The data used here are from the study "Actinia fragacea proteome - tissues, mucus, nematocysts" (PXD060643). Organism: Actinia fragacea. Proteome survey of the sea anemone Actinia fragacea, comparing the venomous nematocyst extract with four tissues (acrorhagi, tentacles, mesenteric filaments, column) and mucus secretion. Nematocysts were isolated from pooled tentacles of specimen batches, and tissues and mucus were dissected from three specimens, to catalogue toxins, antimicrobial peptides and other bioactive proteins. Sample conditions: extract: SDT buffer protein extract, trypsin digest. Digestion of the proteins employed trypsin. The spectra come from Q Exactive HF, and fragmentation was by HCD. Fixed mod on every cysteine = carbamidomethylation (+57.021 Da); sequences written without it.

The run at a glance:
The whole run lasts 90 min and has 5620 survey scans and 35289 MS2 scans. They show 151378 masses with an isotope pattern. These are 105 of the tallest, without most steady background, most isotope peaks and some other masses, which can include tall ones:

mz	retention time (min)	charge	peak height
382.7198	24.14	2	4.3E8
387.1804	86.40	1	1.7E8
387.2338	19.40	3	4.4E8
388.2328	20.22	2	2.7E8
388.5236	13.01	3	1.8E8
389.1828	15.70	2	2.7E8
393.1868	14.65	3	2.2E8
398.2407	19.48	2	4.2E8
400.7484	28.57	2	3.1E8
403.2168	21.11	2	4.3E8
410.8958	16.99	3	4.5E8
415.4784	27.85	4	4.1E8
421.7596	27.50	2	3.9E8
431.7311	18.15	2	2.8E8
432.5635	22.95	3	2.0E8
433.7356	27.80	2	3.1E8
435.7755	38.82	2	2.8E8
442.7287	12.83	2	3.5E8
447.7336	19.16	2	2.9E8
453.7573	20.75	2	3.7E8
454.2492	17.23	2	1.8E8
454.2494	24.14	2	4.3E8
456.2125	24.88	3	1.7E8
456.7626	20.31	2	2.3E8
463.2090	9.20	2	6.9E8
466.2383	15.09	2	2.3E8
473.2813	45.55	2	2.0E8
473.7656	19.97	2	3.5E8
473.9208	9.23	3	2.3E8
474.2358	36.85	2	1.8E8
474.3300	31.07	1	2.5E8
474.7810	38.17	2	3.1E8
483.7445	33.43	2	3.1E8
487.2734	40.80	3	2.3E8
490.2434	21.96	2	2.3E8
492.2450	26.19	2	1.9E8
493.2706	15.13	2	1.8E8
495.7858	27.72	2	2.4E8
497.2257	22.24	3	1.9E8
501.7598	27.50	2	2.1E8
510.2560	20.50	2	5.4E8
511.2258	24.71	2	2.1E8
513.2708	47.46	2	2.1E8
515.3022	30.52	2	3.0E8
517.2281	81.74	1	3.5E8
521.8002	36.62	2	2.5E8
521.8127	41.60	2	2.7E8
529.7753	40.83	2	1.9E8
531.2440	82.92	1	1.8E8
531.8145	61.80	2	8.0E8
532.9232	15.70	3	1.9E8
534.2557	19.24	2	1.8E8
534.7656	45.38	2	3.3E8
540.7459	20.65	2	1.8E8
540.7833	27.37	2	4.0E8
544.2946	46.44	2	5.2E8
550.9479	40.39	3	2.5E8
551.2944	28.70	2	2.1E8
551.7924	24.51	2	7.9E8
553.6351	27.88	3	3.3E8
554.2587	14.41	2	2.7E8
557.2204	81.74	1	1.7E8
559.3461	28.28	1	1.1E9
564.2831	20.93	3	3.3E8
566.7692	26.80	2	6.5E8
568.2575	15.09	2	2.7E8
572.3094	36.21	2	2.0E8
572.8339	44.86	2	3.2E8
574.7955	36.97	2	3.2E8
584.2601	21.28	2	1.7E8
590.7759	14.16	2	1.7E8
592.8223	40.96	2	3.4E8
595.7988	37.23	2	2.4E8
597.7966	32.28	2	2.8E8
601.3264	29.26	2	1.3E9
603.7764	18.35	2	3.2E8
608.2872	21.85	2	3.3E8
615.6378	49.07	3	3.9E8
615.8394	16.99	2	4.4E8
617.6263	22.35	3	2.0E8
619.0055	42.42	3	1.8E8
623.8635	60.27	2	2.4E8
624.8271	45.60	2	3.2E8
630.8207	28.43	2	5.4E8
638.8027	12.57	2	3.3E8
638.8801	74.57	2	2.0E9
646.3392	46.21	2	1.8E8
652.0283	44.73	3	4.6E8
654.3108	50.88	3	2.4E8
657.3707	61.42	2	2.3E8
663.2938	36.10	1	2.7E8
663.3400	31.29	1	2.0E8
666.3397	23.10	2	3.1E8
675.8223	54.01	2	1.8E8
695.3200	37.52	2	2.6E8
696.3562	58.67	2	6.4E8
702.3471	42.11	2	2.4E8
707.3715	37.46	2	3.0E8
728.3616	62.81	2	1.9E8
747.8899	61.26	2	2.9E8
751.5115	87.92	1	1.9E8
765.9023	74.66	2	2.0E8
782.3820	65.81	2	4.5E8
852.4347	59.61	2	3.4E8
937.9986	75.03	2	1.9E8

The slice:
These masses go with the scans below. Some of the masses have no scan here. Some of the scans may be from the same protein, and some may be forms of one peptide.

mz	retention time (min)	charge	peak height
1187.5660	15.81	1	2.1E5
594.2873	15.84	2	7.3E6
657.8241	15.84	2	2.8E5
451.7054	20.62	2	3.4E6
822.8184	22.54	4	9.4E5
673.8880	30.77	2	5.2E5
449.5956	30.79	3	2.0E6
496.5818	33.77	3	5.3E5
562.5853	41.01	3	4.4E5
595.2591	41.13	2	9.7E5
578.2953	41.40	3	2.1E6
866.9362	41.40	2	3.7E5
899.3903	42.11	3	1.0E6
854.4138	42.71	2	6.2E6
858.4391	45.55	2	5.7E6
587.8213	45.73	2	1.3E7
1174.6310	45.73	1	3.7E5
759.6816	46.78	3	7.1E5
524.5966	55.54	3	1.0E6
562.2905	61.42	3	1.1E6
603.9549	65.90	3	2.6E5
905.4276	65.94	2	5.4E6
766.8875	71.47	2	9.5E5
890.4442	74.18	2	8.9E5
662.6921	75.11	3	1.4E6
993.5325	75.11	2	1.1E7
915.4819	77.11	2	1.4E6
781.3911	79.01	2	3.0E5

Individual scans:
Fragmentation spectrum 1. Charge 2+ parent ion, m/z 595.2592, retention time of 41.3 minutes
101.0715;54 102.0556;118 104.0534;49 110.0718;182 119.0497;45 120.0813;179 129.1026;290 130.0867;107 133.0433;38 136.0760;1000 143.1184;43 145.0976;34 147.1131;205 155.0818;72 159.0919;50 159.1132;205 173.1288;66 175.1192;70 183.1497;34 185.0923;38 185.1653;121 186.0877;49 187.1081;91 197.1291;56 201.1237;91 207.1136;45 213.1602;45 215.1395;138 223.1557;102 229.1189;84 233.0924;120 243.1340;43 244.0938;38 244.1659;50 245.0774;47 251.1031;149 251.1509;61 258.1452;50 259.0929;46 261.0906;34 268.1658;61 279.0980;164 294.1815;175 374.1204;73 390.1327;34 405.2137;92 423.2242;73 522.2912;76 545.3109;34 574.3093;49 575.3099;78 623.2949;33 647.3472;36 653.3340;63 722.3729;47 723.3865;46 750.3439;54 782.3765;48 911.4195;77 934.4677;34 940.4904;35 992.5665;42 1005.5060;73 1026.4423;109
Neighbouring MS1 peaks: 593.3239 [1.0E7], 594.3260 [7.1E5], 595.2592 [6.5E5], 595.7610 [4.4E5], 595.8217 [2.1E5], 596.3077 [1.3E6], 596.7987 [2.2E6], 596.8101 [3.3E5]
Peptide call: YDEEMVEFK, firm
Source protein: Transcription factor A, mitochondrial-like (LOC116297037, A0A6P8I7K1, Actinia tenebrosa)
Peak assignments: E immonium at 102.0556 | M immonium at 104.0534 | F immonium at 120.0813 | y(1)-H2O at 129.1026 | y(1)-NH3 at 130.0867 | Y immonium at 136.0760 | y(1) at 147.1131 | int VE-CO at 201.1237 | int VE at 229.1189 | int DE at 245.0774 | a(2) at 251.1031 | int EE at 259.0929 | b(2)-H2O at 261.0906 | b(2) at 279.0980 | y(2) at 294.1815 | int DEE at 374.1204 | b(3)-H2O at 390.1327 | y(3)-H2O at 405.2137 | y(3) at 423.2242 | y(4) at 522.2912 | y(5) at 653.3340 | y(6) at 782.3765 | y(7) at 911.4195 | y(8) at 1026.4423

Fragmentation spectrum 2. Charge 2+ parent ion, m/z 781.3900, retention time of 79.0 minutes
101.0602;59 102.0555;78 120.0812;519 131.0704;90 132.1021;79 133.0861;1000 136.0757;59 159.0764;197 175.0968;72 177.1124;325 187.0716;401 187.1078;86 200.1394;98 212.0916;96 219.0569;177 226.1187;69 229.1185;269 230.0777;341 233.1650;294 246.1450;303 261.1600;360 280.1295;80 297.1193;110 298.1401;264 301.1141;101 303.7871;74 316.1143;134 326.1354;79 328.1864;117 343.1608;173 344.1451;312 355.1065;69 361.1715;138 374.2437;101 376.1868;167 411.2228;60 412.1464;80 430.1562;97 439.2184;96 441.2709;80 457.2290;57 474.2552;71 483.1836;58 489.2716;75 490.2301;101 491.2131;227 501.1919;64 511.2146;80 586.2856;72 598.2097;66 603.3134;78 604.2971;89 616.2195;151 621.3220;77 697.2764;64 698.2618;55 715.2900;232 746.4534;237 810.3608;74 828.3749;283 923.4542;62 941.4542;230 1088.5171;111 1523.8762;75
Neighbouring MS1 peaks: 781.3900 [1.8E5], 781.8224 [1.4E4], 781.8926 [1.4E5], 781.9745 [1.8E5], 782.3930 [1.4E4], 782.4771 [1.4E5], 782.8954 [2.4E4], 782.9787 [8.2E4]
Peptide call: DAEGQDVLLFIDNI, firm
Source protein: ATP synthase subunit beta (LOC116305101, A0A6P8IV21, Actinia tenebrosa)
Peak assignments: E immonium at 102.0555 | F immonium at 120.0812 | y(1) at 132.1021 | a(2) at 159.0764 | b(2) at 187.0716 | y(2)-NH3 at 229.1185 | int DN at 230.0777 | int LF-CO at 233.1650 | y(2) at 246.1450 | int LF at 261.1600 | int GQD at 301.1141 | b(3) at 316.1143 | int DVL at 328.1864 | y(3)-H2O at 343.1608 | y(3)-NH3 at 344.1451 | y(3) at 361.1715 | int LLF at 374.2437 | int FID at 376.1868 | int EGQD at 430.1562 | int DVLL at 441.2709 | y(4)-NH3 at 457.2290 | y(4) at 474.2552 | b(5)-H2O at 483.1836 | int LFID at 489.2716 | int FIDN at 490.2301 | b(5) at 501.1919 | b(6)-H2O at 598.2097 | y(5)-H2O at 603.3134 | y(5)-NH3 at 604.2971 | b(6) at 616.2195 | y(5) at 621.3220 | b(7)-H2O at 697.2764 | b(7)-NH3 at 698.2618 | b(7) at 715.2900 | b(8)-H2O at 810.3608 | b(8) at 828.3749 | b(9)-H2O at 923.4542 | b(9) at 941.4542 | b(10) at 1088.5171

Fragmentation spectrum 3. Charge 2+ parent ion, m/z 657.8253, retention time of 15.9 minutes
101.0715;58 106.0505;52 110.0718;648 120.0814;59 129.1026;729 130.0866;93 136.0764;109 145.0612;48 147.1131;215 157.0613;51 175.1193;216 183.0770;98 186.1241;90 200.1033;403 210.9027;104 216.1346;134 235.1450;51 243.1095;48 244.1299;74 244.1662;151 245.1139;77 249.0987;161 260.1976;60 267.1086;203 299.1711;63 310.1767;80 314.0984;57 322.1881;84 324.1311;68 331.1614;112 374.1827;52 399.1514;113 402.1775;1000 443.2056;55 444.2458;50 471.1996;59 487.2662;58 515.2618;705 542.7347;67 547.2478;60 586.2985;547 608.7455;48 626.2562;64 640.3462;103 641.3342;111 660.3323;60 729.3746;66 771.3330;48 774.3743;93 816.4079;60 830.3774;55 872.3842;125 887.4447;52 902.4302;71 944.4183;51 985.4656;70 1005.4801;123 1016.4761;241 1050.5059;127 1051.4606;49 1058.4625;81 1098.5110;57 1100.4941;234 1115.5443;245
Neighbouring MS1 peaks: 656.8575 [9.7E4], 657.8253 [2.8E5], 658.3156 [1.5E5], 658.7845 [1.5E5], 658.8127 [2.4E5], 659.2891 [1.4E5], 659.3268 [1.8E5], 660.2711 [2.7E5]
Peptide call: AQVNQNLENER, firm
Source protein: Kinesin-like protein KIF16B (LOC116303782, A0A6P8ISD2, Actinia tenebrosa)
Peak assignments: Q immonium at 101.0715 | y(1) at 175.1193 | b(2)-NH3 at 183.0770 | b(2) at 200.1033 | b(3) at 299.1711 | y(7)-NH3++ at 443.2056 | y(4) at 547.2478 | y(5) at 660.3323 | y(6) at 774.3743 | y(7) at 902.4302 | y(8) at 1016.4761 | y(9)-NH3 at 1098.5110 | y(9) at 1115.5443
Probably mixed in: EHYASPDIQEK (2+, m/z 658.81): y(1) at 147.1131 | b(2) at 267.1086 | y(6) at 729.3746 | y(7) at 816.4079 | y(8) at 887.4447 | y(9) at 1050.5059

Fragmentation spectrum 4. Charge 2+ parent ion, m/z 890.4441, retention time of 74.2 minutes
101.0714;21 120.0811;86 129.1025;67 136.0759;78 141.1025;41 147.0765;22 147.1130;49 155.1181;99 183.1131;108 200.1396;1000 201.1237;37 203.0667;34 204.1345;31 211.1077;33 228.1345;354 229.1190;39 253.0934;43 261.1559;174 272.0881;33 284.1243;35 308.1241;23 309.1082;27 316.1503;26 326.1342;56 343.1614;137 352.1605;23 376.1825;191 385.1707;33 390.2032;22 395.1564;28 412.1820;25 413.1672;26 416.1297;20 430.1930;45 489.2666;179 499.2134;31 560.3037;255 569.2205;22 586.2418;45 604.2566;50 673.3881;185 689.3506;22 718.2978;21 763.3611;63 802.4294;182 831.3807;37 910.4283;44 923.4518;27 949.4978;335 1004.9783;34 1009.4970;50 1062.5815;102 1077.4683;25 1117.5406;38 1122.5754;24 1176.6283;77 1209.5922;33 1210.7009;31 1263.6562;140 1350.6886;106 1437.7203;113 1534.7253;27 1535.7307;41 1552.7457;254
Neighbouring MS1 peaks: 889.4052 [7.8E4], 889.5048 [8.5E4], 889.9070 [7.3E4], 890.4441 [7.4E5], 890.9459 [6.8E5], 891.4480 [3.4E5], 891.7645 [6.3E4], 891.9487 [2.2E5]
Peptide call: no confident match

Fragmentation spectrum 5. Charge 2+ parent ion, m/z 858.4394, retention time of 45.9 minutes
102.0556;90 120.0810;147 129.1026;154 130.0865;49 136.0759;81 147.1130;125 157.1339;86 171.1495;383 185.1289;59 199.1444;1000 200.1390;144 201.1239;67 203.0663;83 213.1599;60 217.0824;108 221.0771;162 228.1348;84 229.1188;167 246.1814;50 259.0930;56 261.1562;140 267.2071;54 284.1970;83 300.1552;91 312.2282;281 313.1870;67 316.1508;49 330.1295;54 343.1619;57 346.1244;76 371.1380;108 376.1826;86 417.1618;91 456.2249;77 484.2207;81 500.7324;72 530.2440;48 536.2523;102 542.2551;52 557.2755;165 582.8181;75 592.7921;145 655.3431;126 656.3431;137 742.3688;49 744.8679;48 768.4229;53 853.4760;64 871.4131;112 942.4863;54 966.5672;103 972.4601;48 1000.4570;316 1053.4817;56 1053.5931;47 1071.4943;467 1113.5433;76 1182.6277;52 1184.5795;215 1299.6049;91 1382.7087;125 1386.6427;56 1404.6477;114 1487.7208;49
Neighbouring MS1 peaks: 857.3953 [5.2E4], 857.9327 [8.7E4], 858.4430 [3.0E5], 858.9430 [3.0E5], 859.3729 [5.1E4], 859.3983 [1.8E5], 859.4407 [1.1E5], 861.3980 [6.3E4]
Peptide call: NLTDEEKESYLFVK as its M+1 isotope, speculative; else DIGDIDEIRLGQEGGK as its M+1 isotope, speculative
Source protein: Transcription factor A, mitochondrial-like (LOC116297037, A0A6P8I7K1, Actinia tenebrosa), if the peptide is right
Peak assignments for the first candidate: E immonium at 102.0556 | F immonium at 120.0810 | y(1)-H2O at 129.1026 | y(1)-NH3 at 130.0865 | Y immonium at 136.0759 | y(1) at 147.1130 | a(2) at 200.1390 | b(2) at 228.1348 | y(2) at 246.1814 | y(12) at 1487.7208

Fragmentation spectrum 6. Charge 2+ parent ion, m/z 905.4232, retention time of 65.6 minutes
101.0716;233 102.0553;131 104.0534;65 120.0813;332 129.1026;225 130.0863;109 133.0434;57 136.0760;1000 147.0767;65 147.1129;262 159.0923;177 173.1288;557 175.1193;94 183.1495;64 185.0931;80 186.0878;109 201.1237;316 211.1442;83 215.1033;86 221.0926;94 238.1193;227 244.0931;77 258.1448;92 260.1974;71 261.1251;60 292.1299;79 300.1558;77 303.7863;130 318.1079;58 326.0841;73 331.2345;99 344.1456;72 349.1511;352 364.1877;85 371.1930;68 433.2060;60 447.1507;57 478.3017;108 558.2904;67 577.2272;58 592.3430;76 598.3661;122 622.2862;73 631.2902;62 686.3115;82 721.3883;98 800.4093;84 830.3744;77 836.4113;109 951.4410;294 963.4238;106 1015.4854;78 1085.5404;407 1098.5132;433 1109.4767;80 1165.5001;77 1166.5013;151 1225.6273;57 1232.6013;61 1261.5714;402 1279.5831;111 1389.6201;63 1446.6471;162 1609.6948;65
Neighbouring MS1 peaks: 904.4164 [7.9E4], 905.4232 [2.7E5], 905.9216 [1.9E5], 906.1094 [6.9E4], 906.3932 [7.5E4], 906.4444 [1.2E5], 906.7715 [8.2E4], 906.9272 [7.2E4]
Peptide call: SIYGQYFDDENFAIK, firm
Source protein: Peptidyl-prolyl cis-trans isomerase (LOC116304850, A0A6P8ITY4, Actinia tenebrosa)
Peak assignments: Q immonium at 101.0716 | E immonium at 102.0553 | F immonium at 120.0813 | y(1)-H2O at 129.1026 | y(1)-NH3 at 130.0863 | Y immonium at 136.0760 | y(1) at 147.1129 | a(2) at 173.1288 | int GQ at 186.0878 | b(2) at 201.1237 | int YG at 221.0926 | int EN at 244.0931 | y(2) at 260.1974 | int QY at 292.1299 | y(3) at 331.2345 | int YGQ at 349.1511 | b(3) at 364.1877 | y(4) at 478.3017 | y(5) at 592.3430 | y(10)-H2O++ at 622.2862 | y(10)++ at 631.2902 | y(11)-H2O++ at 686.3115 | y(6) at 721.3883 | y(7) at 836.4113 | y(8) at 951.4410 | y(9) at 1098.5132 | y(10) at 1261.5714 | y(11) at 1389.6201 | y(12) at 1446.6471 | y(13) at 1609.6948

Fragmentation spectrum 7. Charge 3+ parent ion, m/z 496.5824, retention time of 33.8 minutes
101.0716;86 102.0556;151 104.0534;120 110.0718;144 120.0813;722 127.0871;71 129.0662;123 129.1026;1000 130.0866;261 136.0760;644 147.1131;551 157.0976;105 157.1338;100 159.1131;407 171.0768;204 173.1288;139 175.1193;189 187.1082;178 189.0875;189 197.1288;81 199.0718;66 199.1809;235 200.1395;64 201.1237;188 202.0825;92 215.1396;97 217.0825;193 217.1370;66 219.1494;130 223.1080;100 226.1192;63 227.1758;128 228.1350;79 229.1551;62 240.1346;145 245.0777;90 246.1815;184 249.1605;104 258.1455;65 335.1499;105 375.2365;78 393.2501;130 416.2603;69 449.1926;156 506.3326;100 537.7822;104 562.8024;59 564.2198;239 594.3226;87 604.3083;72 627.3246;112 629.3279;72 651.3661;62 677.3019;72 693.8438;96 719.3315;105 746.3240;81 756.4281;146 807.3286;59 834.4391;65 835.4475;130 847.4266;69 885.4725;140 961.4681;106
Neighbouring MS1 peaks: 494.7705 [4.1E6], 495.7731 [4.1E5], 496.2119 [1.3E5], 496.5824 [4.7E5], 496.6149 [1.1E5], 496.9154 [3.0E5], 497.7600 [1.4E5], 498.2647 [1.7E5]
Peptide call: TDEEKESYLFVK, firm
Source protein: Transcription factor A, mitochondrial-like (LOC116297037, A0A6P8I7K1, Actinia tenebrosa)
Peak assignments: E immonium at 102.0556 | F immonium at 120.0813 | y(1)-H2O at 129.1026 | y(1)-NH3 at 130.0866 | Y immonium at 136.0760 | y(1) at 147.1131 | a(2) at 189.0875 | y(3)++ at 197.1288 | b(2)-H2O at 199.0718 | b(2) at 217.0825 | y(2)-NH3 at 229.1551 | y(2) at 246.1815 | y(3)-H2O at 375.2365 | y(3) at 393.2501 | y(4) at 506.3326 | y(9)-H2O++ at 562.8024 | y(10)-H2O++ at 627.3246 | y(11)++ at 693.8438 | y(6) at 756.4281 | y(7) at 885.4725

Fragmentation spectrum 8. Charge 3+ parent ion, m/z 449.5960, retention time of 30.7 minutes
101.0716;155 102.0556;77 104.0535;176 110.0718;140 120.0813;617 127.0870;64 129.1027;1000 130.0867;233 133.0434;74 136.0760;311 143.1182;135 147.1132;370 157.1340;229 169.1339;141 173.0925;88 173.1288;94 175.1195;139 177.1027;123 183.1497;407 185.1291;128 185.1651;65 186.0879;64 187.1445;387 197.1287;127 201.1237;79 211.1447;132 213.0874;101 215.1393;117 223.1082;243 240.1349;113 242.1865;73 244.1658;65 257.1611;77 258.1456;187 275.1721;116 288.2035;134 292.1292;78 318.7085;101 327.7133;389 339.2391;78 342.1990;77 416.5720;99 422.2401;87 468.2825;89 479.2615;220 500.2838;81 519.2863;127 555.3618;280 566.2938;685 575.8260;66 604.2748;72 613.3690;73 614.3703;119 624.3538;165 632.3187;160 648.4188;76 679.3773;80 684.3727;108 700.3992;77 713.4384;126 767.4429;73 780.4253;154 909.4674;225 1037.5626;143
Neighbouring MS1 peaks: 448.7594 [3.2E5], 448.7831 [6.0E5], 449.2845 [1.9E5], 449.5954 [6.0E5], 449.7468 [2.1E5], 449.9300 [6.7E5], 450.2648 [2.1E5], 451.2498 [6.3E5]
Peptide call: VPLKETISGFQK, firm
Source protein: ATP synthase subunit beta (LOC116305101, A0A6P8IV21, Actinia tenebrosa)
Peak assignments: Q immonium at 101.0716 | E immonium at 102.0556 | F immonium at 120.0813 | y(1)-H2O at 129.1027 | y(1)-NH3 at 130.0867 | y(1) at 147.1132 | a(2) at 169.1339 | b(2) at 197.1287 | b(4)-NH3++ at 211.1447 | y(4)++ at 240.1349 | y(2)-H2O at 257.1611 | y(2)-NH3 at 258.1456 | y(2) at 275.1721 | int SGF at 292.1292 | int PLK at 339.2391 | y(11)+++ at 416.5720 | y(3) at 422.2401 | int PLKE at 468.2825 | y(4) at 479.2615 | y(9)++ at 519.2863 | y(5) at 566.2938 | y(10)++ at 575.8260 | y(11)++ at 624.3538 | y(6) at 679.3773 | y(7) at 780.4253 | y(8) at 909.4674 | y(9) at 1037.5626

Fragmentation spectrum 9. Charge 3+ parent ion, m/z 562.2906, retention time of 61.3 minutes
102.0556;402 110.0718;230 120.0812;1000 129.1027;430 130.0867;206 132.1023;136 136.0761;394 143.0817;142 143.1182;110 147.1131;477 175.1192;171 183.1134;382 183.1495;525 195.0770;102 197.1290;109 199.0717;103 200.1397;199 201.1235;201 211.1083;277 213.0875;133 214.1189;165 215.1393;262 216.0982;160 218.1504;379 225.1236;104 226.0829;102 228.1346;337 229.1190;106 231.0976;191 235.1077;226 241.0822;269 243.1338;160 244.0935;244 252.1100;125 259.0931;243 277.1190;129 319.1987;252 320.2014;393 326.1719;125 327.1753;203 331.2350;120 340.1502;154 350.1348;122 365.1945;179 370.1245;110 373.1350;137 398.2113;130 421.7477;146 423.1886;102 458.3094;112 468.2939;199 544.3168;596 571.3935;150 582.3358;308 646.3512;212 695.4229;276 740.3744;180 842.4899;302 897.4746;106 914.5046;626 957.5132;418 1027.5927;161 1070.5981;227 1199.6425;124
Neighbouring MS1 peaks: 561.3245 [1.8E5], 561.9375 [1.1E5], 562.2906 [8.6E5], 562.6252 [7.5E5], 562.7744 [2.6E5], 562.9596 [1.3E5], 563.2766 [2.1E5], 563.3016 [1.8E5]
Peptide call: LNEEELDFLNHLAK, firm
Source protein: Transcription factor A, mitochondrial-like (LOC116297037, A0A6P8I7K1, Actinia tenebrosa)
Peak assignments: E immonium at 102.0556 | H immonium at 110.0718 | F immonium at 120.0812 | y(1)-H2O at 129.1027 | y(1)-NH3 at 130.0867 | y(1) at 147.1131 | a(2) at 200.1397 | y(2)-NH3 at 201.1235 | b(2)-NH3 at 211.1083 | y(2) at 218.1504 | b(2) at 228.1346 | y(3) at 331.2350 | b(3)-NH3 at 340.1502 | int LNH at 365.1945 | int NEE at 373.1350 | y(7)++ at 421.7477 | y(4) at 468.2939 | y(5) at 582.3358 | y(6) at 695.4229 | y(7) at 842.4899 | y(8) at 957.5132 | y(9) at 1070.5981 | y(10) at 1199.6425

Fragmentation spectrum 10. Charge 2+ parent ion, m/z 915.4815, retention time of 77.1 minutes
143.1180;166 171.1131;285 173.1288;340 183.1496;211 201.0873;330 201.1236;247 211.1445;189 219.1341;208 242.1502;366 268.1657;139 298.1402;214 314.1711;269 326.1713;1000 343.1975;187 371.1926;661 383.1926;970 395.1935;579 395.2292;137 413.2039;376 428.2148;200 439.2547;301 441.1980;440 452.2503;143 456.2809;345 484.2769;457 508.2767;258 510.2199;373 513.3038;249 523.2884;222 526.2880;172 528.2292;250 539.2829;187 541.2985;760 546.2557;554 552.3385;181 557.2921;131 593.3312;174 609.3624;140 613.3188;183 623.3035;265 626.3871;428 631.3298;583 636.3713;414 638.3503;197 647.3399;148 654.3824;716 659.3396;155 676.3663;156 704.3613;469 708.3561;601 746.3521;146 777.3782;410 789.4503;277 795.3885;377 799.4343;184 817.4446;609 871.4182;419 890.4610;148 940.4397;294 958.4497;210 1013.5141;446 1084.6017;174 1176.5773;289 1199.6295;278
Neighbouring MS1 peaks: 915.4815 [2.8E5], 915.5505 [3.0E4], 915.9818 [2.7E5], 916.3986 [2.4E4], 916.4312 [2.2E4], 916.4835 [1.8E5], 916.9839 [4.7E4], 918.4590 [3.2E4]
Peptide call: GIAELGIYPAVDPLDSIS, firm
Source protein: ATP synthase subunit beta (LOC116305101, A0A6P8IV21, Actinia tenebrosa)
Peak assignments: a(2) at 143.1180 | b(2) at 171.1131 | y(2)-H2O at 201.1236 | y(2) at 219.1341 | b(3) at 242.1502 | int PAV at 268.1657 | int IAE at 314.1711 | int DPL at 326.1713 | a(4) at 343.1975 | b(4) at 371.1926 | int PAVD at 383.1926 | int PLDS at 413.2039 | int DPLD at 441.1980 | a(5) at 456.2809 | b(5) at 484.2769 | a(6) at 513.3038 | b(6)-H2O at 523.2884 | int PLDSI at 526.2880 | b(6) at 541.2985 | int PAVDPL at 593.3312 | y(6)-H2O at 613.3188 | a(7) at 626.3871 | y(6) at 631.3298 | b(7)-H2O at 636.3713 | b(7) at 654.3824 | y(7) at 746.3521 | a(8) at 789.4503 | b(8)-H2O at 799.4343 | b(8) at 817.4446 | y(10) at 1013.5141 | b(11) at 1084.6017 | y(11) at 1176.5773 | b(12) at 1199.6295

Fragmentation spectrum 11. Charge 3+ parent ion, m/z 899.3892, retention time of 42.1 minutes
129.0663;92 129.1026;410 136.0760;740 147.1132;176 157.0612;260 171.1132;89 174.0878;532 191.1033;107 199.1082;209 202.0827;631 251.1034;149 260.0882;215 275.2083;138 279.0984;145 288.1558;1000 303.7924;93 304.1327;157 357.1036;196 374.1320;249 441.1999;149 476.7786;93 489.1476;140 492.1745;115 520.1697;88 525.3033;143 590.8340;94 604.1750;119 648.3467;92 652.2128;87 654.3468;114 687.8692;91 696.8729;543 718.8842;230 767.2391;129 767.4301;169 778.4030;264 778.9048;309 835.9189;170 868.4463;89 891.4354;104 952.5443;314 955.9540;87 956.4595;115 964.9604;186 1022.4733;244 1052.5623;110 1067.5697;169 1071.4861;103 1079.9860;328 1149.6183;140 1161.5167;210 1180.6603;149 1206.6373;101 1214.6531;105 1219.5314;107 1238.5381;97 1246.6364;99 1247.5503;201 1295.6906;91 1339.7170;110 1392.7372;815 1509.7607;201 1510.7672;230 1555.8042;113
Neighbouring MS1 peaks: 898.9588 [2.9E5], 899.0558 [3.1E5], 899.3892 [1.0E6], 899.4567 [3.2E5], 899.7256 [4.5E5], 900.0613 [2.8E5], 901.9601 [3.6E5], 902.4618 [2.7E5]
Peptide call: NSGDYDDEEDYPDLDGKLESYKK as its M+1 isotope, firm
Source protein: Allograft inflammatory factor 1-like isoform X1 (LOC116296482, A0A6P8I5U8, Actinia tenebrosa)
Peak assignments: y(1)-H2O at 129.1026 | Y immonium at 136.0760 | y(1) at 147.1132 | a(2) at 174.0878 | b(2) at 202.0827 | int SY at 251.1034 | int SGD at 260.0882 | y(2) at 275.2083 | int DY at 279.0984 | b(4)-NH3 at 357.1036 | b(4) at 374.1320 | int PDLD at 441.1999 | y(8)++ at 476.7786 | int DDEE at 489.1476 | b(5)-NH3 at 520.1697 | y(4) at 525.3033 | y(10)++ at 590.8340 | y(11)++ at 648.3467 | y(5) at 654.3468 | y(12)-H2O++ at 687.8692 | y(12)++ at 696.8729 | y(6) at 767.4301 | y(13)++ at 778.4030 | y(13)++ M+1 at 778.9048 | y(14)++ at 835.9189 | y(15)-H2O++ at 891.4354 | y(8) at 952.5443 | y(16)-H2O++ at 955.9540 | y(16)-H2O++ M+1 at 956.4595 | y(16)++ at 964.9604 | y(17)++ at 1022.4733 | y(9) at 1067.5697 | y(18)++ at 1079.9860 | y(19)++ at 1161.5167 | y(10) at 1180.6603 | y(21)-H2O++ at 1238.5381 | y(21)++ at 1247.5503 | y(11) at 1295.6906 | y(12) at 1392.7372 | y(13) at 1555.8042

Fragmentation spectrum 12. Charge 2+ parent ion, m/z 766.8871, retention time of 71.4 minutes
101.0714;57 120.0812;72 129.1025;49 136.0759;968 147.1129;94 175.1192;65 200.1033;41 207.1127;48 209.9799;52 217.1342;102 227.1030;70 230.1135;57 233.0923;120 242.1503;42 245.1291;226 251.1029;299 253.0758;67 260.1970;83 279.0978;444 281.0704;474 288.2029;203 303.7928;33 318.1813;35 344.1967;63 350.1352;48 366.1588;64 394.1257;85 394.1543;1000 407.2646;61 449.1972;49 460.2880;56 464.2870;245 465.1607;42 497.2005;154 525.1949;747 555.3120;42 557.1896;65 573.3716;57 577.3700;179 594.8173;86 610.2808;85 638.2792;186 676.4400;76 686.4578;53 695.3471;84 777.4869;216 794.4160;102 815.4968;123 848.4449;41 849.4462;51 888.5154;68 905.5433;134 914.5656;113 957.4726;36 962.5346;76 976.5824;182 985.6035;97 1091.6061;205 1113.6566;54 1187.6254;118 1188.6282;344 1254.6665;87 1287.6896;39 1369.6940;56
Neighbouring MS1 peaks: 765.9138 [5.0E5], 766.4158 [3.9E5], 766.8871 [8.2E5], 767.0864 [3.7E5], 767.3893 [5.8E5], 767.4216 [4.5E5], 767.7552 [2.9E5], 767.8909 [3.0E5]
Peptide call: YDYDAQTVIGFLK, firm
Source protein: Xylose isomerase (LOC116290900, A0A6P8HMK7, Actinia tenebrosa)
Peak assignments: Q immonium at 101.0714 | F immonium at 120.0812 | y(1)-H2O at 129.1025 | Y immonium at 136.0759 | y(1) at 147.1129 | a(2) at 251.1029 | y(2) at 260.1970 | b(2) at 279.0978 | int IGF at 318.1813 | int YDA at 350.1352 | int DYD at 394.1257 | y(3) at 407.2646 | y(4) at 464.2870 | int DYDA at 465.1607 | b(4) at 557.1896 | y(5) at 577.3700 | y(6) at 676.4400 | y(7) at 777.4869 | y(8)-NH3 at 888.5154 | y(8) at 905.5433 | y(9) at 976.5824 | y(10) at 1091.6061 | y(11) at 1254.6665 | y(12) at 1369.6940

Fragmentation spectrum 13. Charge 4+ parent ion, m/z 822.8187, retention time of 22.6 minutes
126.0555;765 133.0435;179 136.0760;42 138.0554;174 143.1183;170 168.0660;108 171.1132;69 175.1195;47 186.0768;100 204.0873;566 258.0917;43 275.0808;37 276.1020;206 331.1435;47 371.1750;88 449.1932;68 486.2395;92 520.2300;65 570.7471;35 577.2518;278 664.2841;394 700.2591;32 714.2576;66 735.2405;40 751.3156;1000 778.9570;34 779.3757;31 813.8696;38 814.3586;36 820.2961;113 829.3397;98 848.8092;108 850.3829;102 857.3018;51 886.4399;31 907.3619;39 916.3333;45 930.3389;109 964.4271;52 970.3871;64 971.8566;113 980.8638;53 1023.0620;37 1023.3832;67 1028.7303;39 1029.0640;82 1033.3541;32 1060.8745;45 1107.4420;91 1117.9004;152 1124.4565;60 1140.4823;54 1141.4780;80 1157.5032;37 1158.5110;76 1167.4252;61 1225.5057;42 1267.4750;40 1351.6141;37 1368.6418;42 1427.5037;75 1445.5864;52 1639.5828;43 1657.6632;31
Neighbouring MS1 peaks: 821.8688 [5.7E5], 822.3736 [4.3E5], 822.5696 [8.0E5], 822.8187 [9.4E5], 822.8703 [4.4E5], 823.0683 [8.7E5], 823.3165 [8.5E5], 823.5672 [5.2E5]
Peptide call: no peptide assigned

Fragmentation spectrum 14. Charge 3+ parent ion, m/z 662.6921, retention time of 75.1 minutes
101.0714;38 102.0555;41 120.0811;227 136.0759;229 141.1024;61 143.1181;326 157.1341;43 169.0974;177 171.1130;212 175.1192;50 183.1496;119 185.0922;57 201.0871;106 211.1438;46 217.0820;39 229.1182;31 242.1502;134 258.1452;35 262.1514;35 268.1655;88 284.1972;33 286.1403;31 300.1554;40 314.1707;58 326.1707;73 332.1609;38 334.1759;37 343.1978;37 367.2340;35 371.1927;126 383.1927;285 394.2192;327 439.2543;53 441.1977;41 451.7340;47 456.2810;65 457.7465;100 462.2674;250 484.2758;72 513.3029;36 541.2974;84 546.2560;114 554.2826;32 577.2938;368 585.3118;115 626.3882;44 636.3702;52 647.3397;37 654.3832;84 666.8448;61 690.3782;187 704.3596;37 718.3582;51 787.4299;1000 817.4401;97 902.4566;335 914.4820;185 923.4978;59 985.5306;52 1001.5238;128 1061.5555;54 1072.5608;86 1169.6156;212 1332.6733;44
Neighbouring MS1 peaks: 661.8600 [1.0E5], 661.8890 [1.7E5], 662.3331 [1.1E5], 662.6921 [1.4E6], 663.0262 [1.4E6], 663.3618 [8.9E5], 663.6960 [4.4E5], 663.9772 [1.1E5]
Relative to scan 10, the neutral mass is about 156.11 Da heavier. Recurring here: that scan's b(2), b(3), b(4), b(5), b(6), b(7) and b(8). Shifted by that mass: scan 10's y(6) to 787.4299 (y(7) here), y(7) to 902.4566 (y(8) here), y(10) to 1169.6156 (y(11) here), y(11) to 1332.6733 (y(12) here).
Peptide call: GIAELGIYPAVDPLDSISR, firm
Source protein: ATP synthase subunit beta (LOC116305101, A0A6P8IV21, Actinia tenebrosa)
Peak assignments: E immonium at 102.0555 | Y immonium at 136.0759 | int PA-CO at 141.1024 | a(2) at 143.1181 | int PA at 169.0974 | b(2) at 171.1130 | y(1) at 175.1192 | int PL-CO at 183.1496 | int AE at 201.0871 | int PL at 211.1438 | int LD at 229.1182 | b(3) at 242.1502 | y(2) at 262.1514 | int PAV at 268.1655 | int LGI at 284.1972 | int AVD at 286.1403 | int ELG at 300.1554 | int IAE at 314.1707 | int DPL at 326.1707 | int YPA at 332.1609 | int GIY at 334.1759 | a(4) at 343.1978 | b(4) at 371.1927 | int PAVD at 383.1927 | y(7)++ at 394.2192 | int DPLD at 441.1977 | y(8)++ at 451.7340 | a(5) at 456.2810 | y(4) at 462.2674 | b(5) at 484.2758 | a(6) at 513.3029 | b(6) at 541.2974 | y(5) at 577.2938 | y(11)++ at 585.3118 | a(7) at 626.3882 | b(7)-H2O at 636.3702 | b(7) at 654.3832 | y(12)++ at 666.8448 | y(6) at 690.3782 | y(7) at 787.4299 | b(8) at 817.4401 | y(8) at 902.4566 | b(10) at 985.5306 | y(9) at 1001.5238 | y(10) at 1072.5608 | y(11) at 1169.6156 | y(12) at 1332.6733

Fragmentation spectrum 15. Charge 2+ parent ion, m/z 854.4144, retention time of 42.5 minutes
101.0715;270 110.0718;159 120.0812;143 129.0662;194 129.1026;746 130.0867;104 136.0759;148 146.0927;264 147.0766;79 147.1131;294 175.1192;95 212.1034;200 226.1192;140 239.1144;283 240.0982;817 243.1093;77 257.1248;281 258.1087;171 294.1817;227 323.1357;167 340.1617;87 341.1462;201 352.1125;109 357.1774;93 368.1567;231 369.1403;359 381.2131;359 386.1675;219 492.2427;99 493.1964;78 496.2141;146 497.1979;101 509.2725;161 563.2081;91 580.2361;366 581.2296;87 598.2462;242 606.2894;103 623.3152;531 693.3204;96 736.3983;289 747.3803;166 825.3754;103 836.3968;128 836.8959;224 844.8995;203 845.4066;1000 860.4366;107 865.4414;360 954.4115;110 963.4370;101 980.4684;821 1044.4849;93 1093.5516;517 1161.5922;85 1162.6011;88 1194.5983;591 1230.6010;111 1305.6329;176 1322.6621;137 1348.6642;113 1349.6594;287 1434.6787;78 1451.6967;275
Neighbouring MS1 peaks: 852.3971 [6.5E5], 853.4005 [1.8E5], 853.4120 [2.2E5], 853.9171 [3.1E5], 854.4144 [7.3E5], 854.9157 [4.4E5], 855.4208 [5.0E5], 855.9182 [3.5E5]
Peptide call: QQEQTLDEINQSFK, firm
Source protein: Allograft inflammatory factor 1-like isoform X1 (LOC116296482, A0A6P8I5U8, Actinia tenebrosa)
Peak assignments: a(1) at 101.0715 | F immonium at 120.0812 | y(1)-H2O at 129.1026 | y(1)-NH3 at 130.0867 | y(1) at 147.1131 | b(2)-H2O at 239.1144 | b(2)-NH3 at 240.0982 | int NQ at 243.1093 | b(2) at 257.1248 | int QE at 258.1087 | y(2) at 294.1817 | int EIN at 357.1774 | b(3)-H2O at 368.1567 | b(3)-NH3 at 369.1403 | y(3) at 381.2131 | b(3) at 386.1675 | y(4)-NH3 at 492.2427 | b(4)-H2O at 496.2141 | b(4)-NH3 at 497.1979 | y(4) at 509.2725 | b(5)-NH3 at 598.2462 | y(5)-NH3 at 606.2894 | y(5) at 623.3152 | y(6) at 736.3983 | b(7)-H2O at 825.3754 | precursor-H2O++ at 845.4066 | y(7) at 865.4414 | b(8)-H2O at 954.4115 | y(8)-NH3 at 963.4370 | y(8) at 980.4684 | y(9) at 1093.5516 | y(10) at 1194.5983 | y(11)-NH3 at 1305.6329 | y(11) at 1322.6621 | y(12)-NH3 at 1434.6787 | y(12) at 1451.6967

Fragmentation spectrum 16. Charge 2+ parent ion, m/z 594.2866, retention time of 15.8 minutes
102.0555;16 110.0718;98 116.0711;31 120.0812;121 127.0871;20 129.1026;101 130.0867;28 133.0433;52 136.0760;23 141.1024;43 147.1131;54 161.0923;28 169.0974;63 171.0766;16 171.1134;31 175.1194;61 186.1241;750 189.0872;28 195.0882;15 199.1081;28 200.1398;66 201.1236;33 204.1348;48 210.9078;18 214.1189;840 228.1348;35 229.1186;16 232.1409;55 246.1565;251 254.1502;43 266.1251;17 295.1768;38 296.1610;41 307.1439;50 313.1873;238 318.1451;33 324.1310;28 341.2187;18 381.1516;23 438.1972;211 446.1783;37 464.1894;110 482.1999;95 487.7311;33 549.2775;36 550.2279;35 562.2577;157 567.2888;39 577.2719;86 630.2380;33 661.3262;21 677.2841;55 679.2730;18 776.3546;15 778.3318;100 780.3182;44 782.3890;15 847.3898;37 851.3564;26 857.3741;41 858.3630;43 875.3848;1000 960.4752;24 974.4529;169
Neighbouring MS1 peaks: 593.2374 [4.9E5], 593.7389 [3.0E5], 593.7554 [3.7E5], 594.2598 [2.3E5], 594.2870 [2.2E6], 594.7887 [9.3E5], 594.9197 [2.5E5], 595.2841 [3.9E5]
Peptide call: NVVPTDSNDAR, firm
Source protein: Uncharacterized protein LOC116306956 (LOC116306956, A0A6P8J6W2, Actinia tenebrosa)
Peak assignments: int PT-CO at 171.1134 | y(1) at 175.1194 | a(2) at 186.1241 | int PT at 199.1081 | b(2) at 214.1189 | y(2) at 246.1565 | b(3)-H2O at 295.1768 | b(3)-NH3 at 296.1610 | b(3) at 313.1873 | y(8)++ at 438.1972 | y(9)++ at 487.7311 | y(5) at 562.2577 | int PTDSND at 630.2380 | y(6) at 677.2841 | y(7) at 778.3318 | y(8)-H2O at 857.3741 | y(8)-NH3 at 858.3630 | y(8) at 875.3848 | y(9) at 974.4529

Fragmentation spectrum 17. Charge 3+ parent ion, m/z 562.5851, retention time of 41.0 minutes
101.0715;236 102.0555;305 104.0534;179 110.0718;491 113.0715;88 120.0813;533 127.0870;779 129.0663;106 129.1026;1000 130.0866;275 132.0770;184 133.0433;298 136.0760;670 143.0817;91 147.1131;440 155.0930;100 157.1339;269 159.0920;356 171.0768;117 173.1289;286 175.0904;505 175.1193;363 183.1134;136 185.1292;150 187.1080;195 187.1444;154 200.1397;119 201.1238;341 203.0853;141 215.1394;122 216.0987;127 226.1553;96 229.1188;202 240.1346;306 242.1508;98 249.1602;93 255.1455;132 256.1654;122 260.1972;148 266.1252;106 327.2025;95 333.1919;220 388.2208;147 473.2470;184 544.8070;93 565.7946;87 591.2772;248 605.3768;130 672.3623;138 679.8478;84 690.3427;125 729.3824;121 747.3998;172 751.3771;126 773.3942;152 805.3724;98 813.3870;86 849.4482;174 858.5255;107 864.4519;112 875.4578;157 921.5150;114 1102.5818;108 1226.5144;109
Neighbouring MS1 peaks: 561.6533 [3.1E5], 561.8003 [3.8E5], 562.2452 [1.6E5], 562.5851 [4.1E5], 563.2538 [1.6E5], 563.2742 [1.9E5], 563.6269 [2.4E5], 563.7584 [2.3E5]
Peptide call: AMEKYEEDVEEWK, firm
Source protein: Transcription factor A, mitochondrial-like (LOC116297037, A0A6P8I7K1, Actinia tenebrosa)
Peak assignments: E immonium at 102.0555 | M immonium at 104.0534 | y(1)-H2O at 129.1026 | y(1)-NH3 at 130.0866 | Y immonium at 136.0760 | y(1) at 147.1131 | W immonium at 159.0920 | a(2) at 175.0904 | b(2) at 203.0853 | y(2) at 333.1919 | y(4) at 591.2772 | y(5) at 690.3427 | y(6) at 805.3724 | y(9) at 1226.5144

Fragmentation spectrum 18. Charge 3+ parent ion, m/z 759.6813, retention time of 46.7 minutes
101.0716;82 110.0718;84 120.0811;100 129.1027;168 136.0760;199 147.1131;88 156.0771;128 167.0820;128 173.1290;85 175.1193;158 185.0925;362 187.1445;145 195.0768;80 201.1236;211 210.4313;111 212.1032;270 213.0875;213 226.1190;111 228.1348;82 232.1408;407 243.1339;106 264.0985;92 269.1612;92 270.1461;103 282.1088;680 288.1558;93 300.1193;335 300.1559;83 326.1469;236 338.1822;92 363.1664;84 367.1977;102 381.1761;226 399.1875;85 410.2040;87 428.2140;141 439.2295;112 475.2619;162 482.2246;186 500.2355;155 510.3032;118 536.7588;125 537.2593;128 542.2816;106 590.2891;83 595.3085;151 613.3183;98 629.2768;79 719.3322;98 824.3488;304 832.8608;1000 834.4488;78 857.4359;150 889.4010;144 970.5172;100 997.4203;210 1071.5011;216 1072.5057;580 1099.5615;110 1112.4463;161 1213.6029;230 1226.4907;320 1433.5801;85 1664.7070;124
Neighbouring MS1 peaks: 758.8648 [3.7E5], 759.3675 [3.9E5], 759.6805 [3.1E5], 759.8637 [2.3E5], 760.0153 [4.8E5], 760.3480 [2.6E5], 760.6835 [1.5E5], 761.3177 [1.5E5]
Peptide call: DPSVTLPNNLNDYDEDKDGR, firm
Source protein: Uncharacterized protein LOC116306956 (LOC116306956, A0A6P8J6W2, Actinia tenebrosa)
Peak assignments: Y immonium at 136.0760 | int VT-CO at 173.1290 | y(1) at 175.1193 | a(2) at 185.0925 | b(2)-H2O at 195.0768 | int VT at 201.1236 | int PN at 212.1032 | b(2) at 213.0875 | int NL at 228.1348 | y(2) at 232.1408 | int SVT-H2O at 270.1461 | b(3)-H2O at 282.1088 | int SVT at 288.1558 | b(3) at 300.1193 | int PNN at 326.1469 | b(4)-H2O at 381.1761 | b(4) at 399.1875 | int LPNN at 439.2295 | y(4) at 475.2619 | b(5)-H2O at 482.2246 | b(5) at 500.2355 | y(5) at 590.2891 | b(6)-H2O at 595.3085 | b(6) at 613.3183 | y(6) at 719.3322 | y(14)-NH3++ at 824.3488 | y(14)++ at 832.8608 | y(15)++ at 889.4010 | y(8) at 997.4203 | y(19)-H2O++ at 1072.5057 | y(9) at 1112.4463 | y(10) at 1226.4907 | y(14) at 1664.7070

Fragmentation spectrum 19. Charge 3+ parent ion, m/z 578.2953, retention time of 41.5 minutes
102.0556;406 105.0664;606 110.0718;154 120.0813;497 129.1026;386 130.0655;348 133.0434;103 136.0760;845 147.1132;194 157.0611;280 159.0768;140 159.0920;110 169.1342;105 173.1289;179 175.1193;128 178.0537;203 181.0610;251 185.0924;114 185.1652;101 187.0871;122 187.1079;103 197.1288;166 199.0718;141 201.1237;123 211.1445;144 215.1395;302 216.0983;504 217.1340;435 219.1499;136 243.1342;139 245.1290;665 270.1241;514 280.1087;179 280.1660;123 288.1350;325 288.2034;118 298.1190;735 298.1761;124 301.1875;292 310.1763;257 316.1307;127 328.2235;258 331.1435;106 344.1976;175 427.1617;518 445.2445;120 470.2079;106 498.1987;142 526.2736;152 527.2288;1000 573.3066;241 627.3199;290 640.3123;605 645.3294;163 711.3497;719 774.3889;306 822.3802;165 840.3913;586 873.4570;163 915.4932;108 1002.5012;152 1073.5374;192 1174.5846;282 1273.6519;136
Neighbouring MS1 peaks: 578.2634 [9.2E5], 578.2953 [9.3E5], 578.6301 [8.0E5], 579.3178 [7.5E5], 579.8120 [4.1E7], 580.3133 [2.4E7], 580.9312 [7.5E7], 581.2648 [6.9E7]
Peptide call: SQPFVTAEVFTGHQGK, firm
Source protein: ATP synthase subunit beta (LOC116305101, A0A6P8IV21, Actinia tenebrosa)
Peak assignments: E immonium at 102.0556 | H immonium at 110.0718 | F immonium at 120.0813 | y(1)-H2O at 129.1026 | y(1) at 147.1132 | y(2)-NH3 at 187.1079 | b(2)-NH3 at 199.0718 | b(2) at 216.0983 | y(5) at 526.2736 | y(6) at 627.3199 | y(7) at 774.3889 | y(8) at 873.4570 | y(9) at 1002.5012 | y(10) at 1073.5374 | y(11) at 1174.5846 | y(12) at 1273.6519

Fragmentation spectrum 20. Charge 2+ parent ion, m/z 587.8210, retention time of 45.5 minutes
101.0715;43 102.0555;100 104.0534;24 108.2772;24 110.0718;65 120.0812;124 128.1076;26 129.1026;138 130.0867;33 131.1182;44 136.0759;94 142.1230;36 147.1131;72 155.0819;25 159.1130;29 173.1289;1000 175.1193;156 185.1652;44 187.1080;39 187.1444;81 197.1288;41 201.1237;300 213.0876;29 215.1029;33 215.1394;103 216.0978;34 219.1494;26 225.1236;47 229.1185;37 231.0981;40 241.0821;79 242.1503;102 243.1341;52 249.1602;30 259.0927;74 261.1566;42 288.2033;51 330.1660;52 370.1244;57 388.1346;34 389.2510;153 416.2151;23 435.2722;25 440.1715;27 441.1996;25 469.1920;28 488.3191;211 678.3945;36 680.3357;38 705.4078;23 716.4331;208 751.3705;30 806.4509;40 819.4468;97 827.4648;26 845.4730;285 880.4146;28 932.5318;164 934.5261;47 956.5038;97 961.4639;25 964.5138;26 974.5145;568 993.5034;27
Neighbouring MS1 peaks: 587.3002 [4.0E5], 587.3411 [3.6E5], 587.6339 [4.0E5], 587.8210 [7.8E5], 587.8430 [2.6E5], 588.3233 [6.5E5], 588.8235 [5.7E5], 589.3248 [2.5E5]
Peptide call: SIEEEVVTLR, good
Source protein: Tumor protein D54-like isoform X1 (LOC116290092, A0A6P8H936, Actinia tenebrosa)
Peak assignments: E immonium at 102.0555 | a(2) at 173.1289 | y(1) at 175.1193 | int TL-CO at 187.1444 | int TL-H2O at 197.1288 | b(2) at 201.1237 | int TL at 215.1394 | int IE-H2O at 225.1236 | int EV at 229.1185 | int EE-CO at 231.0981 | int EE-H2O at 241.0821 | int IE at 243.1341 | int EE at 259.0927 | y(2) at 288.2033 | b(3) at 330.1660 | int EEE-H2O at 370.1244 | int EEE at 388.1346 | y(3) at 389.2510 | b(4)-H2O at 441.1996 | y(4) at 488.3191 | y(6) at 716.4331 | y(7)-H2O at 827.4648 | y(7) at 845.4730 | y(8)-H2O at 956.5038 | y(8) at 974.5145

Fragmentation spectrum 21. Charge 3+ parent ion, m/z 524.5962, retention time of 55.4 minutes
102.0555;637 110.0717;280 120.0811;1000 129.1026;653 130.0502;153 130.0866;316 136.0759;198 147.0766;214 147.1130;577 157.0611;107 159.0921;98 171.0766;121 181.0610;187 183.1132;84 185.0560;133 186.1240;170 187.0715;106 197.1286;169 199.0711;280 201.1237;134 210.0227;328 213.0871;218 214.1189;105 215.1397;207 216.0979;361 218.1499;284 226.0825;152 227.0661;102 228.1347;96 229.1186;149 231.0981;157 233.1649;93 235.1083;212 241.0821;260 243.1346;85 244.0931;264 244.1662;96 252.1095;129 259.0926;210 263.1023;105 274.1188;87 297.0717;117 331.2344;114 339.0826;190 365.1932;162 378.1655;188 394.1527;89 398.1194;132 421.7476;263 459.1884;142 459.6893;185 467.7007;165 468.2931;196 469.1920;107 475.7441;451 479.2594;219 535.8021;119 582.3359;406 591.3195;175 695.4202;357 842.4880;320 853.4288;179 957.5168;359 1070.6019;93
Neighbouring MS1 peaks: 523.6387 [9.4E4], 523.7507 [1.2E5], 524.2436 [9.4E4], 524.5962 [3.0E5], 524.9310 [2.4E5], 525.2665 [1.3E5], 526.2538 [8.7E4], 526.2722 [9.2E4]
Relative to scan 9, the neutral mass is about 113.08 Da lighter. Recurring here: that scan's y(3), y(4), y(5), y(6), y(7), y(7)++, y(8) and y(9).
Peptide call: NEEELDFLNHLAK, firm
Source protein: Transcription factor A, mitochondrial-like (LOC116297037, A0A6P8I7K1, Actinia tenebrosa)
Peak assignments: E immonium at 102.0555 | H immonium at 110.0717 | F immonium at 120.0811 | y(1)-H2O at 129.1026 | y(1)-NH3 at 130.0866 | y(1) at 147.1130 | y(2)-NH3 at 201.1237 | int EL-CO at 215.1397 | a(2) at 216.0979 | y(2) at 218.1499 | b(2)-H2O at 226.0825 | b(2)-NH3 at 227.0661 | int LN at 228.1347 | int LD at 229.1186 | int EE-CO at 231.0981 | int DF-CO at 235.1083 | int EE-H2O at 241.0821 | int EL at 243.1346 | b(2) at 244.0931 | int NH at 252.1095 | int EE at 259.0926 | int DF at 263.1023 | y(3) at 331.2344 | int LNH at 365.1932 | y(7)++ at 421.7476 | y(4) at 468.2931 | y(8)++ at 479.2594 | y(9)++ at 535.8021 | y(5) at 582.3359 | y(10)-H2O++ at 591.3195 | y(6) at 695.4202 | y(7) at 842.4880 | y(8) at 957.5168 | y(9) at 1070.6019

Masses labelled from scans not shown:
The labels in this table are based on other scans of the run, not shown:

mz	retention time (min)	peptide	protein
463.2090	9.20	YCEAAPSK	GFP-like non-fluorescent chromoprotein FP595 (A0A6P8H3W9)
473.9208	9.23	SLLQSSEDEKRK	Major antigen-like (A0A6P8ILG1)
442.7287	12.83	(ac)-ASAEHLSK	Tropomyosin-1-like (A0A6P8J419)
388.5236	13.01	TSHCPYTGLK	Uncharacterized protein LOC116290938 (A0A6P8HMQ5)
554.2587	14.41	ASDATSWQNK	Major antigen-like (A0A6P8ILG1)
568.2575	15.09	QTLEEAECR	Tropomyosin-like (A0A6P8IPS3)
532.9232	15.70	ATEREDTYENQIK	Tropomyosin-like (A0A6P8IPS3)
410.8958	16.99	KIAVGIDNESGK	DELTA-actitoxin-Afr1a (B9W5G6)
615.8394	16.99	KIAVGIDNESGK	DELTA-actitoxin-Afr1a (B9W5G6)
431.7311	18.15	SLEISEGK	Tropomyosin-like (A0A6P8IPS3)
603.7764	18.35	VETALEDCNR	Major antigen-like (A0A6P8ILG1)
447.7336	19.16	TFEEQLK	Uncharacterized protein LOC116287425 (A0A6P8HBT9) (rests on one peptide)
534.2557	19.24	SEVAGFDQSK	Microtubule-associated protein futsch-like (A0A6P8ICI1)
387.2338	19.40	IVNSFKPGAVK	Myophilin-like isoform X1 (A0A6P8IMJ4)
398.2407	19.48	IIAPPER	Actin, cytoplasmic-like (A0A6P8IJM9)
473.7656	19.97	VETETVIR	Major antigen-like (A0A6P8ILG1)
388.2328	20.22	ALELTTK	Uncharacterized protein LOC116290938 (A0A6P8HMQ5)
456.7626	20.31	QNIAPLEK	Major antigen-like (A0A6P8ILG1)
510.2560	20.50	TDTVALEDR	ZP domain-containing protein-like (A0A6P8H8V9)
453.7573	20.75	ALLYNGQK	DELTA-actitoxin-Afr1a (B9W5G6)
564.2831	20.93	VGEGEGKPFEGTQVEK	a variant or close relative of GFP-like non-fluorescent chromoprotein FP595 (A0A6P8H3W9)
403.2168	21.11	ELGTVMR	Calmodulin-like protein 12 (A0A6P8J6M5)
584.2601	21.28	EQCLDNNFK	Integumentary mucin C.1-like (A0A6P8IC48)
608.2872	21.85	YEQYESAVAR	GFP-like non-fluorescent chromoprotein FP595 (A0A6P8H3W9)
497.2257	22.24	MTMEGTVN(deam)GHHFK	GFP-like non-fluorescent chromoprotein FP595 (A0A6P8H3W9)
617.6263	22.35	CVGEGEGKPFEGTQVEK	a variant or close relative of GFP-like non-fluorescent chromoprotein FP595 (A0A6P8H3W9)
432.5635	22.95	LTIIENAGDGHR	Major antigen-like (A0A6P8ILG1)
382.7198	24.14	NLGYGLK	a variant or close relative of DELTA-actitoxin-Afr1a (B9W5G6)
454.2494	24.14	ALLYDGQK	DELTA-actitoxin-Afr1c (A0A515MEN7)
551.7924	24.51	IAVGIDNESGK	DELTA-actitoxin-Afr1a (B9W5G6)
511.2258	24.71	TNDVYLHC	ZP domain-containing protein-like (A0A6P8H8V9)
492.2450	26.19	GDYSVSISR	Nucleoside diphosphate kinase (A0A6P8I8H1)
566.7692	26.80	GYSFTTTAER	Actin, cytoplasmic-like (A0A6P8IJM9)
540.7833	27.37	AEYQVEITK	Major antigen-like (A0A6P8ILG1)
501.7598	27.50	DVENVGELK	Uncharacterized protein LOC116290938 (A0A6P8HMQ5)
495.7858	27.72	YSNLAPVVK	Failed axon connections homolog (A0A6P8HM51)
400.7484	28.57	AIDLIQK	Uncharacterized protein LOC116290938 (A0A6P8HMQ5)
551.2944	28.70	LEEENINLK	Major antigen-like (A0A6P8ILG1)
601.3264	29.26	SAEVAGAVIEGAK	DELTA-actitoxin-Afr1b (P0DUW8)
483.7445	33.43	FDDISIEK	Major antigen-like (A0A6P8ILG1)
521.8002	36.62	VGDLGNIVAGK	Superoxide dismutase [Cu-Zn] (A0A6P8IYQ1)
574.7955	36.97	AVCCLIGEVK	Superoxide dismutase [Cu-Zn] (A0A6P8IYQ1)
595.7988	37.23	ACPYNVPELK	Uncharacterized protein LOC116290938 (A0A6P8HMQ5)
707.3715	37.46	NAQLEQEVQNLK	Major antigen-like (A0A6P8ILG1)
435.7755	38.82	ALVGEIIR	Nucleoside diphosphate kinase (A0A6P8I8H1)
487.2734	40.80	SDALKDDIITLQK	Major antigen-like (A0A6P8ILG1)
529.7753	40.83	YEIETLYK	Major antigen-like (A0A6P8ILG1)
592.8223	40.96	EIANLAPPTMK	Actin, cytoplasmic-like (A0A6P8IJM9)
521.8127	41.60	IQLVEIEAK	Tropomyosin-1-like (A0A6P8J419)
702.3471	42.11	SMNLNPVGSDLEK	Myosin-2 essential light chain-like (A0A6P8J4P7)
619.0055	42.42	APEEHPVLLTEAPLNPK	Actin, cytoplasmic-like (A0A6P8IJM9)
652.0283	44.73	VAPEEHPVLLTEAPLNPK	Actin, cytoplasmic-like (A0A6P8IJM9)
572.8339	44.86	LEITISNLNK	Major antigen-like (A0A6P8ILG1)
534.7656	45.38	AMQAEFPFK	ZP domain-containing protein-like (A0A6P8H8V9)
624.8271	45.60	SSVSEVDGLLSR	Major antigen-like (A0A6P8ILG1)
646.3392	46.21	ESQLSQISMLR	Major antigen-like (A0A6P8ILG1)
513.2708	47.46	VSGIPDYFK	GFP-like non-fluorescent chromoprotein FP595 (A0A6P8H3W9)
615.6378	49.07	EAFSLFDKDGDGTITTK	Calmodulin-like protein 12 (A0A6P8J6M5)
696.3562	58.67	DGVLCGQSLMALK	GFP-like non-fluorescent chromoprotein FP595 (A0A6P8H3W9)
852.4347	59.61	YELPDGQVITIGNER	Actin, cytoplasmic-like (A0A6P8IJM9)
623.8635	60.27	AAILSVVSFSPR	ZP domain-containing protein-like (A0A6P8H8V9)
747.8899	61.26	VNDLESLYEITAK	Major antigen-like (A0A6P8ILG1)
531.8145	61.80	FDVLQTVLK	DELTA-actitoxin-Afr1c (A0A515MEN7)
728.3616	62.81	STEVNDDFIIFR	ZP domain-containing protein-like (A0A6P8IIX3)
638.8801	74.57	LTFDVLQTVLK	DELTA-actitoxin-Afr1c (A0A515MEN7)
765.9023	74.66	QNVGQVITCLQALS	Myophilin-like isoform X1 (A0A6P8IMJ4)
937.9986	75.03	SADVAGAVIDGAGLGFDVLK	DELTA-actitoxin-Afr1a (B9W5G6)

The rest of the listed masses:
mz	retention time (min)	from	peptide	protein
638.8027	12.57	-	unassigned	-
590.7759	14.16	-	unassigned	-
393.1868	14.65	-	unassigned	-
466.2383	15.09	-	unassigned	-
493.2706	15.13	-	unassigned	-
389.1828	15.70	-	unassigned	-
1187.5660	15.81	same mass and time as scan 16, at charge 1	NVVPTDSNDAR	Uncharacterized protein LOC116306956 (A0A6P8J6W2)
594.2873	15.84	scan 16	NVVPTDSNDAR	Uncharacterized protein LOC116306956 (A0A6P8J6W2)
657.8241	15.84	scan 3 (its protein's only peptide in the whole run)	AQVNQNLENER	Kinesin-like protein KIF16B (A0A6P8ISD2) (rests on one peptide)
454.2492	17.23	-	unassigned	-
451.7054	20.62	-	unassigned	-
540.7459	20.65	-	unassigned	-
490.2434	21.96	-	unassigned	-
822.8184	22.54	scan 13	unassigned	-
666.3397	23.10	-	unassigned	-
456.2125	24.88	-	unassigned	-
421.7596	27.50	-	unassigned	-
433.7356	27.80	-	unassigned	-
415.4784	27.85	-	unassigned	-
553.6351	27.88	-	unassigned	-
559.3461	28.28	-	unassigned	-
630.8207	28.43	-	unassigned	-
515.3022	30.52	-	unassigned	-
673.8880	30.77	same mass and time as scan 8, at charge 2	VPLKETISGFQK	ATP synthase subunit beta (A0A6P8IV21)
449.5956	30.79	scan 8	VPLKETISGFQK	ATP synthase subunit beta (A0A6P8IV21)
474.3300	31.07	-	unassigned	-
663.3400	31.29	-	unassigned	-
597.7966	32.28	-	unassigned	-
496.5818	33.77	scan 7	TDEEKESYLFVK	Transcription factor A, mitochondrial-like (A0A6P8I7K1)
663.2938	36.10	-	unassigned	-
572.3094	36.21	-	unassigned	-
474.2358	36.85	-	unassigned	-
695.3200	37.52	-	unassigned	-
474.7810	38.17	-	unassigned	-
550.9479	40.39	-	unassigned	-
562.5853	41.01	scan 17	AMEKYEEDVEEWK	Transcription factor A, mitochondrial-like (A0A6P8I7K1)
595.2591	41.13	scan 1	YDEEMVEFK	Transcription factor A, mitochondrial-like (A0A6P8I7K1)
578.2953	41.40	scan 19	SQPFVTAEVFTGHQGK	ATP synthase subunit beta (A0A6P8IV21)
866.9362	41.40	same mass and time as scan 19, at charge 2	SQPFVTAEVFTGHQGK	ATP synthase subunit beta (A0A6P8IV21)
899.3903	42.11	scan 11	NSGDYDDEEDYPDLDGKLESYKK as its M+1 isotope	Allograft inflammatory factor 1-like isoform X1 (A0A6P8I5U8)
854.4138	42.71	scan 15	QQEQTLDEINQSFK	Allograft inflammatory factor 1-like isoform X1 (A0A6P8I5U8)
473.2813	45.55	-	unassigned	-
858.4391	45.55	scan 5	NLTDEEKESYLFVK as its M+1 isotope (only a guess)	Transcription factor A, mitochondrial-like (A0A6P8I7K1), if the peptide is right
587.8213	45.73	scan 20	SIEEEVVTLR	Tumor protein D54-like isoform X1 (A0A6P8H936)
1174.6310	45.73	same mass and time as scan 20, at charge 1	SIEEEVVTLR	Tumor protein D54-like isoform X1 (A0A6P8H936)
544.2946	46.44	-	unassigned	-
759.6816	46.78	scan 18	DPSVTLPNNLNDYDEDKDGR	Uncharacterized protein LOC116306956 (A0A6P8J6W2)
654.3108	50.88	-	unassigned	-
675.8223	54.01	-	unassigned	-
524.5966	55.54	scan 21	NEEELDFLNHLAK	Transcription factor A, mitochondrial-like (A0A6P8I7K1)
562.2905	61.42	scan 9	LNEEELDFLNHLAK	Transcription factor A, mitochondrial-like (A0A6P8I7K1)
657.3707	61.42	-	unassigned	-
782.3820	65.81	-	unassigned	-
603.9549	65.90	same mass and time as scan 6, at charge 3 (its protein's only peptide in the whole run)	SIYGQYFDDENFAIK	Peptidyl-prolyl cis-trans isomerase (A0A6P8ITY4) (rests on one peptide)
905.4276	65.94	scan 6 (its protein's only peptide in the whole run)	SIYGQYFDDENFAIK	Peptidyl-prolyl cis-trans isomerase (A0A6P8ITY4) (rests on one peptide)
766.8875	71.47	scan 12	YDYDAQTVIGFLK	Xylose isomerase (A0A6P8HMK7)
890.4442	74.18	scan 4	unassigned	-
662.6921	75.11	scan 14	GIAELGIYPAVDPLDSISR	ATP synthase subunit beta (A0A6P8IV21)
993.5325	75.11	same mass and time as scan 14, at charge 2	GIAELGIYPAVDPLDSISR	ATP synthase subunit beta (A0A6P8IV21)
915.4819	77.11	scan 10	GIAELGIYPAVDPLDSIS	ATP synthase subunit beta (A0A6P8IV21)
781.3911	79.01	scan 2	DAEGQDVLLFIDNI	ATP synthase subunit beta (A0A6P8IV21)
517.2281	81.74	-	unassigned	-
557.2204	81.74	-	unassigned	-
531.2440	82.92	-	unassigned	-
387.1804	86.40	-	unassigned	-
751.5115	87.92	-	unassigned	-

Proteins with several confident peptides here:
- Scans 1, 7, 9, 17 and 21: 5 peptides of Transcription factor A, mitochondrial-like (LOC116297037, A0A6P8I7K1, Actinia tenebrosa). These scans cover residues 102-110, 188-201, 259-270 and 273-285 of its 292 residues. Scan 5 may belong here too.
- Scans 2, 8, 10, 14 and 19: 5 peptides of ATP synthase subunit beta (LOC116305101, A0A6P8IV21, Actinia tenebrosa). These scans cover residues 323-336, 416-434, 493-508 and 510-521 of its 556 residues.
- Scans 11 and 15: 2 peptides of Allograft inflammatory factor 1-like isoform X1 (LOC116296482, A0A6P8I5U8, Actinia tenebrosa). These scans cover residues 18-54 of its 160 residues.
- Scans 16 and 18: 2 peptides of Uncharacterized protein LOC116306956 (LOC116306956, A0A6P8J6W2, Actinia tenebrosa). These scans cover residues 77-96 and 104-114 of its 147 residues.